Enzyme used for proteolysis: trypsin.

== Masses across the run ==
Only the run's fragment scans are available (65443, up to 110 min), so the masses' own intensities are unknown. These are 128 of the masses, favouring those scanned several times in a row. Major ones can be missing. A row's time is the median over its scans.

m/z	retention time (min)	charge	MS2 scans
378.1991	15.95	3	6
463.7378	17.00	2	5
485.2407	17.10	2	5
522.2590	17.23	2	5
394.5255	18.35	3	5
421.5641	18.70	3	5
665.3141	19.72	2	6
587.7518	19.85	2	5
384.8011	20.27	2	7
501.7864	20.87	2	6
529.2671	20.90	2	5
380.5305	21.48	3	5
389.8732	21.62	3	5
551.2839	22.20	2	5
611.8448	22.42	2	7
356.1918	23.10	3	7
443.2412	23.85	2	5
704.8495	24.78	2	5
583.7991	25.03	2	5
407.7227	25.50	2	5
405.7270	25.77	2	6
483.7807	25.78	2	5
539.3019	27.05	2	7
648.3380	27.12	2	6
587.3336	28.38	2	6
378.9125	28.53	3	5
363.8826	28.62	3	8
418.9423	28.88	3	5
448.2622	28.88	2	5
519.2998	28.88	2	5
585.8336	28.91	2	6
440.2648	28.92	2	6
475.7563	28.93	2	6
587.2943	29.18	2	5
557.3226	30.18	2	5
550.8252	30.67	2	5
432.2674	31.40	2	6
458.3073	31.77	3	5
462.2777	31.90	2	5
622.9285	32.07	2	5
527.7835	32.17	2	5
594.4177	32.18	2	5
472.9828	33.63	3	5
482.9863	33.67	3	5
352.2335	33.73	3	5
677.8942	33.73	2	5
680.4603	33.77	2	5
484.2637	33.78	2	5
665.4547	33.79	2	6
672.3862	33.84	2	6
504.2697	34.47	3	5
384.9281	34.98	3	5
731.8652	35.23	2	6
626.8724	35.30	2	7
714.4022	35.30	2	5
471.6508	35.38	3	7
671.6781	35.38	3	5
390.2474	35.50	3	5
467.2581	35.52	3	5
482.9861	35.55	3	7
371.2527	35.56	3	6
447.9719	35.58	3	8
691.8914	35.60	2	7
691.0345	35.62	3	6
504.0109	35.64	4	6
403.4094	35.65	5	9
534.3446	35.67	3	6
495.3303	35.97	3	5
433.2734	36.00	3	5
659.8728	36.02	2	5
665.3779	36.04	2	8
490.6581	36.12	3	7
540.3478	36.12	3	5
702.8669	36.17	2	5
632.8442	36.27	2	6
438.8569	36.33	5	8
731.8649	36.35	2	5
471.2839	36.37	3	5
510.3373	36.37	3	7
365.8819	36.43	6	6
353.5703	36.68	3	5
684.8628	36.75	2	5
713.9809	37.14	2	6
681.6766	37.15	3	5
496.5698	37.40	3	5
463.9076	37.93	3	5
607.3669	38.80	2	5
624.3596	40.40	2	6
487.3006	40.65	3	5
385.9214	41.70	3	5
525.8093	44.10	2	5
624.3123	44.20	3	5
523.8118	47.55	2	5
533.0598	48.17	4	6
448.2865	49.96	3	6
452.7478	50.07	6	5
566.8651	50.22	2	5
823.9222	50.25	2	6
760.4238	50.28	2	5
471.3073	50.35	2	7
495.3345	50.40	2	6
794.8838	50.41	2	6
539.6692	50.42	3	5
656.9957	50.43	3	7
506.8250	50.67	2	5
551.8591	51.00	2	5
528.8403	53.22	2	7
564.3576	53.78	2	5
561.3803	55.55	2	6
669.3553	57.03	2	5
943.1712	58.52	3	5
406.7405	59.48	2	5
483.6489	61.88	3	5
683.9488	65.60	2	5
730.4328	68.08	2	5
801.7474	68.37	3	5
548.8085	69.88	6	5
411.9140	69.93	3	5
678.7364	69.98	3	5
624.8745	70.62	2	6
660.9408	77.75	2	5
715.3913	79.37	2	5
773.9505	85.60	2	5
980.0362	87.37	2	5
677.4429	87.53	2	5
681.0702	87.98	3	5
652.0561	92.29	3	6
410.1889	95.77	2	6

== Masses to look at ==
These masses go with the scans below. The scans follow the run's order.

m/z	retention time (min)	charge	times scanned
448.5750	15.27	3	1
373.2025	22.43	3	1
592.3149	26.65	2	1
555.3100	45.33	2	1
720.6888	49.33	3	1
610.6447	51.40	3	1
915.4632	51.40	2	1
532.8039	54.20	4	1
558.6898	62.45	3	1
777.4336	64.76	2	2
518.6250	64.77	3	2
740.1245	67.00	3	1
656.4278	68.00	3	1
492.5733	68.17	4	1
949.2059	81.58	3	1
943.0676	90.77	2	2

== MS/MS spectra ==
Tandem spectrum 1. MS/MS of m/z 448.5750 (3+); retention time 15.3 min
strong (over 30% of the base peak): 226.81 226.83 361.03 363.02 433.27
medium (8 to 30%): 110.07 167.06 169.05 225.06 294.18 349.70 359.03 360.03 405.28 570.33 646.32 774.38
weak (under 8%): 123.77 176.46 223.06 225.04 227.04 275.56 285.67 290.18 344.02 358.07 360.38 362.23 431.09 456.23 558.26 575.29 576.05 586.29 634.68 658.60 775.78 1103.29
Possible peptides:
* (tmtpro)-GAHQAQQSGR (confident, 99%)
Annotated peaks: 433.27 [b2], 646.32 [y6], 349.70 [b4++], 110.07 [immonium H], 570.33 [b3], 405.28 [a2], 774.38 [y7], 575.29 [y5], 558.26 [y5-NH3], 285.67 [b3++], 456.23 [y8++], 362.23 [b1]

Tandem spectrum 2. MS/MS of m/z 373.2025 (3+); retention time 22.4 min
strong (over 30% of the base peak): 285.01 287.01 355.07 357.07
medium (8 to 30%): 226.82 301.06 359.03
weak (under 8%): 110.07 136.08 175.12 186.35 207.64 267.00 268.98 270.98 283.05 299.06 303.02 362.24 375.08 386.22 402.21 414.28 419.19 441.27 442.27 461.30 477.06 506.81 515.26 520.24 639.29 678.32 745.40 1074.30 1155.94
Possible peptides: unidentified

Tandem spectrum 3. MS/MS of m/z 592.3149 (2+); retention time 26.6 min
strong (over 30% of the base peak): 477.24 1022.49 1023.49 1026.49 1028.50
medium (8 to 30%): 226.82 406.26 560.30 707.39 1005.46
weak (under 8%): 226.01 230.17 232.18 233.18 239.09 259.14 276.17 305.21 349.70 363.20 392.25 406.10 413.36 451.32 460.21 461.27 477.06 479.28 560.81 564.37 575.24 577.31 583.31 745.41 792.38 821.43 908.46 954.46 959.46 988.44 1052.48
Possible peptides:
* (tmtpro)-SSIDNSTR (fairly confident, 85%)
Annotated peaks: 477.24 [y4], 707.39 [b4], 821.43 [b5], 460.21 [y4-NH3], 583.31 [precursor-H2O++], 276.17 [y2], 792.38 [y7], 392.25 [b1], 259.14 [y2-NH3], 479.28 [b2], 305.21 [intact tag], 908.46 [b6], 363.20 [y3], 575.24 [y5-NH3], 564.37 [a3], 461.27 [b2-H2O]

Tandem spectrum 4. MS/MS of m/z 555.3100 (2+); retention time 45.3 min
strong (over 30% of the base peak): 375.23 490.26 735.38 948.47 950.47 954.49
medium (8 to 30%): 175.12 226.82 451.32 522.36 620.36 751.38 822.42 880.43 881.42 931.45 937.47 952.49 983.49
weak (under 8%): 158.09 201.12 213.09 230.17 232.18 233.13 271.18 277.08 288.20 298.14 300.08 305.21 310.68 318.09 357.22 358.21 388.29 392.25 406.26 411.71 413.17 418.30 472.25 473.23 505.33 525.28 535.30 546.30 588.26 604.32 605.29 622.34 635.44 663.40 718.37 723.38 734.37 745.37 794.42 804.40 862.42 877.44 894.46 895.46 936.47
Possible peptides:
* (tmtpro)-SIDDSLR (confident, 99%)
Annotated peaks: 375.23 [y3], 490.26 [y4], 735.38 [b4], 175.12 [y1], 822.42 [b5], 620.36 [b3], 392.25 [b1], 804.40 [b5-H2O], 158.09 [y1-NH3], 505.33 [b2], 271.18 [y2-NH3], 546.30 [precursor-H2O++], 588.26 [y5-NH3], 473.23 [y4-NH3], 288.20 [y2], 605.29 [y5], 305.21 [intact tag], 358.21 [y3-NH3], 201.12 [internal SL], 718.37 [y6], 794.42 [a5], 472.25 [y4-H2O], 318.09 [internal DDS], 357.22 [y3-H2O], 300.08 [internal DDS-H2O]

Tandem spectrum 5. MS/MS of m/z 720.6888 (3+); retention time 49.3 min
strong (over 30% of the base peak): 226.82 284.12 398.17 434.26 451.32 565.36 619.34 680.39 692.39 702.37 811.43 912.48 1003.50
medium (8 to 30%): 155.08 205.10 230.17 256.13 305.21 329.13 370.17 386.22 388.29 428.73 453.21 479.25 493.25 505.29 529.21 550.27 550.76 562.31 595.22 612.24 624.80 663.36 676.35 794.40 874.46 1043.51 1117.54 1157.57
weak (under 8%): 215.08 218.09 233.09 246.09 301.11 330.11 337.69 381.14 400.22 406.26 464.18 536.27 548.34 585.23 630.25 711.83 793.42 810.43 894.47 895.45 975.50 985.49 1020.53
Possible peptides:
* (tmtpro)-EAGGTPGENMTMDNK(tmtpro) (confident, 99%)
Annotated peaks: 680.39 [y3], 398.17 [internal PGEN], 565.36 [y2], 811.43 [y4], 912.48 [y5], 619.34 [b4], 451.32 [y1], 702.37 [b5-H2O], 284.12 [internal PGE], 1003.50 [b8], 434.26 [b1], 505.29 [b2], 1117.54 [b9], 305.21 [intact tag], 562.31 [b3], 874.46 [b7], 663.36 [y3-NH3], 529.21 [internal PGENM], 205.10 [internal MT-CO], 155.08 [internal PG], 256.13 [internal GTP], 1043.51 [y6], 1157.57 [y7], 794.40 [y4-NH3], 975.50 [a8], 548.34 [y2-NH3], 246.09 [internal NM], 630.25 [internal PGENMT], 233.09 [internal MT], 218.09 [internal NM-CO], 894.47 [y5-H2O], 895.45 [y5-NH3], 301.11 [internal GEN], 711.83 [y10-H2O++], 406.26 [a1], 215.08 [internal MT-H2O], 793.42 [y4-H2O], 985.49 [b8-H2O]

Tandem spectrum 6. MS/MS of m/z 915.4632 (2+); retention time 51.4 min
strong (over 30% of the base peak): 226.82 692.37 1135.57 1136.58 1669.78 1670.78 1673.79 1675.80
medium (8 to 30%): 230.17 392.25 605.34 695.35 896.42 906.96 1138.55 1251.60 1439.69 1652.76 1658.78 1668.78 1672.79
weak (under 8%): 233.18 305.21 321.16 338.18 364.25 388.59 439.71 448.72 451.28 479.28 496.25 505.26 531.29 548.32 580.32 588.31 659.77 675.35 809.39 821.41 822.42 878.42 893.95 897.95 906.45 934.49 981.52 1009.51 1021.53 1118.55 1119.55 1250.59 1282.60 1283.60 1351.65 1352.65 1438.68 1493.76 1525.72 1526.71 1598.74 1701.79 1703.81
Possible peptides:
* (tmtpro)-SSTDNSIESGPLYR (confident, 99%)
Annotated peaks: 1135.57 [y10], 692.37 [y6], 695.35 [b4], 392.25 [b1], 1138.55 [b8], 896.42 [b6], 605.34 [y5], 809.39 [b5], 548.32 [y4], 321.16 [y2-NH3], 1009.51 [b7], 821.41 [y7], 1283.60 [b10 M+1], 531.29 [y4-NH3], 1021.53 [y9], 305.21 [intact tag], 878.42 [b6-H2O], 1250.59 [y11], 1282.60 [b10], 479.28 [b2], 580.32 [b3], 675.35 [y6-NH3], 588.31 [y5-NH3], 934.49 [y8], 1438.68 [y13], 338.18 [y2], 1118.55 [y10-NH3], 1351.65 [y12], 906.45 [precursor-H2O++], 451.28 [a2], 364.25 [a1]

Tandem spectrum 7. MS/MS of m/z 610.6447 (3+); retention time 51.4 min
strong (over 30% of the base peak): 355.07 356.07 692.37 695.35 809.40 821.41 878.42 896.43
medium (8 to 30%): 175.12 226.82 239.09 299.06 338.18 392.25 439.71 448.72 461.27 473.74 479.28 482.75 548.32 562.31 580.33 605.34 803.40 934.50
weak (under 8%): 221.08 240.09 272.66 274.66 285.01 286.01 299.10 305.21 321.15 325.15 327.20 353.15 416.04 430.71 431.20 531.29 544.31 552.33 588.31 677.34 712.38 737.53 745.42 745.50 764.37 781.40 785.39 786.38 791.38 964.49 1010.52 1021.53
The same neutral mass as scan 6, in a different charge state and at about the same time. The peaks in common include that scan's b6, y2, y4, y5, y6, y7, y8 and y9.
Possible peptides:
* (tmtpro)-SSTDNSIESGPLYR (confident, 99%)
Annotated peaks: 821.41 [y7], 692.37 [y6], 695.35 [b4], 896.43 [b6], 878.42 [b6-H2O], 809.40 [b5], 605.34 [y5], 580.33 [b3], 803.40 [y7-H2O], 548.32 [y4], 479.28 [b2], 392.25 [b1], 934.50 [y8], 175.12 [y1], 562.31 [b3-H2O], 461.27 [b2-H2O], 338.18 [y2], 321.15 [y2-NH3], 531.29 [y4-NH3], 588.31 [y5-NH3], 305.21 [intact tag], 274.66 [y4++], 552.33 [a3], 1021.53 [y9], 791.38 [b5-H2O], 677.34 [b4-H2O], 781.40 [a5]

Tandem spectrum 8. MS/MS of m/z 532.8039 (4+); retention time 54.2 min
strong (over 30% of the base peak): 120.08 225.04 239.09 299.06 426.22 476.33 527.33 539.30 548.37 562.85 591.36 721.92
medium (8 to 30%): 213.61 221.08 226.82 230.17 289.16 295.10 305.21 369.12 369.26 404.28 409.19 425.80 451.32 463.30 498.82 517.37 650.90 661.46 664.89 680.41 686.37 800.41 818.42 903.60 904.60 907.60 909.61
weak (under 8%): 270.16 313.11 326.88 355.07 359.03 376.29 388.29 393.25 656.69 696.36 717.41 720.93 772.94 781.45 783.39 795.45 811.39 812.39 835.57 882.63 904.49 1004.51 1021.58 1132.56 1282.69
Possible peptides:
* (tmtpro)-K(tmtpro)TSAGAGFNFIHNR (confident, 99%)
Annotated peaks: 591.36 [b7++], 527.33 [b5++], 426.22 [y3], 120.08 [immonium F], 539.30 [y4], 721.92 [b9++], 562.85 [b6++], 664.89 [b8++], 686.37 [y5], 800.41 [y6], 289.16 [y2], 498.82 [b4++], 409.19 [y3-NH3], 305.21 [intact tag], 369.26 [b1++], 463.30 [b3++], 213.61 [y3++], 1004.51 [y8], 783.39 [y6-NH3], 270.16 [y4++], 795.45 [b10++], 1132.56 [y10]

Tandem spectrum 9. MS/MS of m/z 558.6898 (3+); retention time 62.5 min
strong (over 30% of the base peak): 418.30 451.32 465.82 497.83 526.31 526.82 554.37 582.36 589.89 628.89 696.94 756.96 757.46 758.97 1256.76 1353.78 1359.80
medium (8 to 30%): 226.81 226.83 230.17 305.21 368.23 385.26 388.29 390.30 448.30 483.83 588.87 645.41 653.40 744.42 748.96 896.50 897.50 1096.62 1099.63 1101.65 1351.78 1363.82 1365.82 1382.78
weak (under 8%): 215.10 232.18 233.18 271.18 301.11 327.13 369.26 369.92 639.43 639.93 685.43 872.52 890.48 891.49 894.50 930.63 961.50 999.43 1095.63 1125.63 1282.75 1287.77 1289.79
Possible peptides:
* (tmtpro)-LPNDK(tmtpro)LPLR (fairly confident, 90%)
Annotated peaks: 418.30 [b1], 628.89 [y8++], 465.82 [y5++], 1256.76 [y8], 588.87 [b5++], 305.21 [intact tag], 390.30 [a1], 744.42 [b4], 645.41 [b6++], 385.26 [y3], 368.23 [y3-NH3], 327.13 [internal PND], 872.52 [internal PNDK(tmtpro)L], 930.63 [y5], 271.18 [y2-NH3]

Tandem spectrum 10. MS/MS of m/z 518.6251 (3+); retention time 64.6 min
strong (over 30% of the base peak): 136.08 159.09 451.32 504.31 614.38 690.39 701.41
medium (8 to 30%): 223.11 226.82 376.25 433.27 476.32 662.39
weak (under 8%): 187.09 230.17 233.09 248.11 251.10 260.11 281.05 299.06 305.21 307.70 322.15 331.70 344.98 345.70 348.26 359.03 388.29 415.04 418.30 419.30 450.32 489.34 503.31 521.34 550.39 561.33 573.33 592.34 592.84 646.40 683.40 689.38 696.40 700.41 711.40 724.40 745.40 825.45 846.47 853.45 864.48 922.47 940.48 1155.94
Possible peptides:
* (tmtpro)-AGAWYSYK(tmtpro) (confident, 99%)
Annotated peaks: 504.31 [b3], 136.08 [immonium Y], 451.32 [y1], 690.39 [b4], 701.41 [y3], 614.38 [y2], 159.09 [immonium W], 662.39 [a4], 433.27 [b2], 476.32 [a3], 223.11 [internal YS-CO], 376.25 [b1], 305.21 [intact tag], 922.47 [b6-H2O], 864.48 [y4], 853.45 [b5], 307.70 [y2++], 683.40 [y3-H2O], 251.10 [internal YS], 348.26 [a1], 940.48 [b6], 846.47 [y4-H2O], 825.45 [a5], 233.09 [internal YS-H2O]

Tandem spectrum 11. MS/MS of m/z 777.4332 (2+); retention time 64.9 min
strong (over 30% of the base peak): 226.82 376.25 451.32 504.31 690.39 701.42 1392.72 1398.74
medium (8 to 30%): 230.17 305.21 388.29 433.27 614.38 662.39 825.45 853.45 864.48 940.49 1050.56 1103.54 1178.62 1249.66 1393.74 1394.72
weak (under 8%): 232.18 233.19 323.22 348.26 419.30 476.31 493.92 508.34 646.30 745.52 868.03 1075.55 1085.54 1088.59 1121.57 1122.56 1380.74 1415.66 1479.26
Same neutral mass as scan 10, in a different charge state and at about the same time. Recurring here: that scan's b3, b4, b5, b6, y1, y2, y3 and y4.
Possible peptides:
* (tmtpro)-AGAWYSYK(tmtpro) (confident, 99%)
Annotated peaks: 504.31 [b3], 451.32 [y1], 701.42 [y3], 690.39 [b4], 376.25 [b1], 864.48 [y4], 853.45 [b5], 940.49 [b6], 614.38 [y2], 433.27 [b2], 305.21 [intact tag], 1050.56 [y5], 1178.62 [y7], 825.45 [a5], 662.39 [a4], 1103.54 [b7], 348.26 [a1], 476.31 [a3], 1075.55 [a7], 1085.54 [b7-H2O]

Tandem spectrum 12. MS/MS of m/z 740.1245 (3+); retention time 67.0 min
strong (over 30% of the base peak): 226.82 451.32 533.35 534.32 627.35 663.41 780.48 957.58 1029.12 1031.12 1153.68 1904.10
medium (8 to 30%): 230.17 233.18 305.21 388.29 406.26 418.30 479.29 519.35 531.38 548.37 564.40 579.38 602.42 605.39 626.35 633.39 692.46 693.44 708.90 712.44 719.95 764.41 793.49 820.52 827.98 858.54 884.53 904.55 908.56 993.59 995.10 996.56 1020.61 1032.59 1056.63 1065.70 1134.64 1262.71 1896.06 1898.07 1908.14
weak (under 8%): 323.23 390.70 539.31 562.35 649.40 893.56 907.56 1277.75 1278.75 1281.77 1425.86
Possible peptides:
* (tmtpro)-TQVK(tmtpro)PYISELK(tmtpro) (confident, 99%)
Annotated peaks: 1153.68 [y7], 451.32 [y1], 533.35 [b4++], 780.48 [y4], 663.41 [b6++], 534.32 [b2], 564.40 [y2], 633.39 [b3], 305.21 [intact tag], 793.49 [y8++], 719.95 [b7++], 827.98 [b9++], 406.26 [b1], 605.39 [a3], 884.53 [b10++], 693.44 [y3], 1065.70 [b4], 1056.63 [y6], 893.56 [y5], 562.35 [y9+++]
Probable second peptide in the scan: (tmtpro)-LLAQQFEQHQIQK(tmtpro), 3+, precursor 740.43. Ions: 531.38 [b2], 579.38 [y2], 602.42 [b3], 692.46 [y3], 820.52 [y4], 858.54 [b5], 957.58 [y5], 1134.64 [b7], 1262.71 [b8]

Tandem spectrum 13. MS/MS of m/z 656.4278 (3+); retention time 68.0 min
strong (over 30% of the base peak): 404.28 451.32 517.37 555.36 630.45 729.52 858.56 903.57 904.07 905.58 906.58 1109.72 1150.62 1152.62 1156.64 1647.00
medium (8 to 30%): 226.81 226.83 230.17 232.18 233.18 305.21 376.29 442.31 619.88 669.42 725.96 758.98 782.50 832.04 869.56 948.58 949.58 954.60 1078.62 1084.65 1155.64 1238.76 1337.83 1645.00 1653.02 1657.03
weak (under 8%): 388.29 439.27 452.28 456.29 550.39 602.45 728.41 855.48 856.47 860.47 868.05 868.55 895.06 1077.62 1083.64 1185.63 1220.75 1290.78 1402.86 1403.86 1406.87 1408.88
Possible peptides:
* (tmtpro)-VLLVEPEK(tmtpro)K(tmtpro) (confident, 99%)
Annotated peaks: 555.36 [y4++], 404.28 [b1], 630.45 [b3], 517.37 [b2], 858.56 [b5], 1109.72 [y4], 729.52 [b4], 451.32 [y1], 782.50 [y8++], 305.21 [intact tag], 376.29 [a1], 1238.76 [y5], 619.88 [y5++], 669.42 [y6++], 725.96 [y7++], 442.31 [y2++], 1084.65 [b7], 1337.83 [y6], 758.98 [b8++], 602.45 [a3], 1220.75 [y5-H2O]

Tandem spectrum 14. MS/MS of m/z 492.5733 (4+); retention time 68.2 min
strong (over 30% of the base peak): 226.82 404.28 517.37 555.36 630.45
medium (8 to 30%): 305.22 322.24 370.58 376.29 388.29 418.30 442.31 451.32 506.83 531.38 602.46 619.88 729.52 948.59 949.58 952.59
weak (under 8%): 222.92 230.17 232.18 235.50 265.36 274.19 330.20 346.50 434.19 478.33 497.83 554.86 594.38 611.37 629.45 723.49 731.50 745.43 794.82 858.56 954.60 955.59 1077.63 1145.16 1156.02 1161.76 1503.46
The same neutral mass as scan 13, in a different charge state and at about the same time. Shared peaks include scan 13's b2, b3, b4, b5, y1, y2++, y4++ and y5++.
Possible peptides:
* (tmtpro)-VLLVEPEK(tmtpro)K(tmtpro) (confident, 99%)
Annotated peaks: 555.36 [y4++], 630.45 [b3], 517.37 [b2], 404.28 [b1], 442.31 [y2++], 506.83 [y3++], 370.58 [y4+++], 451.32 [y1], 729.52 [b4], 305.22 [intact tag], 619.88 [y5++], 376.29 [a1], 602.46 [a3], 611.37 [y5-NH3++], 497.83 [y3-H2O++], 858.56 [b5]

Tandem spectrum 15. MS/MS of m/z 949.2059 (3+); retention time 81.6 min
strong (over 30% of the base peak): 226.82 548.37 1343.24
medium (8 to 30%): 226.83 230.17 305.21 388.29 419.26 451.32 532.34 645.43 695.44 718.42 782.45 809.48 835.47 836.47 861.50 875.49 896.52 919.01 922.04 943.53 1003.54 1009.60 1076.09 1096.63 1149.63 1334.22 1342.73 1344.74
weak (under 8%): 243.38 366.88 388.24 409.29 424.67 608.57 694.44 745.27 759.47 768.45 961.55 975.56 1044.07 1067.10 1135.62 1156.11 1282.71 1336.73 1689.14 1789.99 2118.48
Possible peptides:
* (tmtpro)-NLLNEDK(tmtpro)QWSLSNFPK(tmtpro) (confident, 99%)
Annotated peaks: 548.37 [y2], 1003.54 [b6], 896.52 [y5], 305.21 [intact tag], 919.01 [b10++], 419.26 [b1], 695.44 [y3], 532.34 [b2], 1076.09 [b13++], 782.45 [b8++], 718.42 [b7++], 1096.63 [y7], 943.53 [precursor-NH3+++], 645.43 [b3], 451.32 [y1], 875.49 [b9++], 1009.60 [y6], 922.04 [y10++], 1149.63 [b14++], 809.48 [y4], 975.56 [b11++], 1282.71 [y8], 759.47 [b4], 1044.07 [y12++]

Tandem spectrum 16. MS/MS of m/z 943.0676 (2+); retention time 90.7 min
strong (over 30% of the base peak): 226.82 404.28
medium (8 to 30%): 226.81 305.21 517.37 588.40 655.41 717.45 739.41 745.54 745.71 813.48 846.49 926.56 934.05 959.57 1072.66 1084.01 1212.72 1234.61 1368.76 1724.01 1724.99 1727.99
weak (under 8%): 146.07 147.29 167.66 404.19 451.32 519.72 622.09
Possible peptides:
* (tmtpro)-VLAEELLSAGFK(tmtpro) (confident, 99%)
Annotated peaks: 404.28 [b1], 655.41 [y3], 517.37 [b2], 813.48 [y5], 959.57 [b6], 1072.66 [b7], 846.49 [b5], 717.45 [b4], 1368.76 [y10], 305.21 [intact tag], 926.56 [y6], 588.40 [b3], 1212.72 [b9-H2O], 451.32 [y1]

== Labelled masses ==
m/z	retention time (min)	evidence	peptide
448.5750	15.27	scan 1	(tmtpro)-GAHQAQQSGR
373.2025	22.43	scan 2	unlabelled
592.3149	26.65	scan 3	(tmtpro)-SSIDNSTR
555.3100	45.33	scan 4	(tmtpro)-SIDDSLR
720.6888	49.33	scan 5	(tmtpro)-EAGGTPGENMTMDNK(tmtpro)
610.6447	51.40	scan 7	(tmtpro)-SSTDNSIESGPLYR
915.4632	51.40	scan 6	(tmtpro)-SSTDNSIESGPLYR
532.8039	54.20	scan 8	(tmtpro)-K(tmtpro)TSAGAGFNFIHNR
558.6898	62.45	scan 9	(tmtpro)-LPNDK(tmtpro)LPLR
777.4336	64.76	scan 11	(tmtpro)-AGAWYSYK(tmtpro)
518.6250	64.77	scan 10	(tmtpro)-AGAWYSYK(tmtpro)
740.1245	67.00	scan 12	(tmtpro)-TQVK(tmtpro)PYISELK(tmtpro)
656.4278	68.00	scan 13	(tmtpro)-VLLVEPEK(tmtpro)K(tmtpro)
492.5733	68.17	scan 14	(tmtpro)-VLLVEPEK(tmtpro)K(tmtpro)
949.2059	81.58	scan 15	(tmtpro)-NLLNEDK(tmtpro)QWSLSNFPK(tmtpro)
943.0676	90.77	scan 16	(tmtpro)-VLAEELLSAGFK(tmtpro)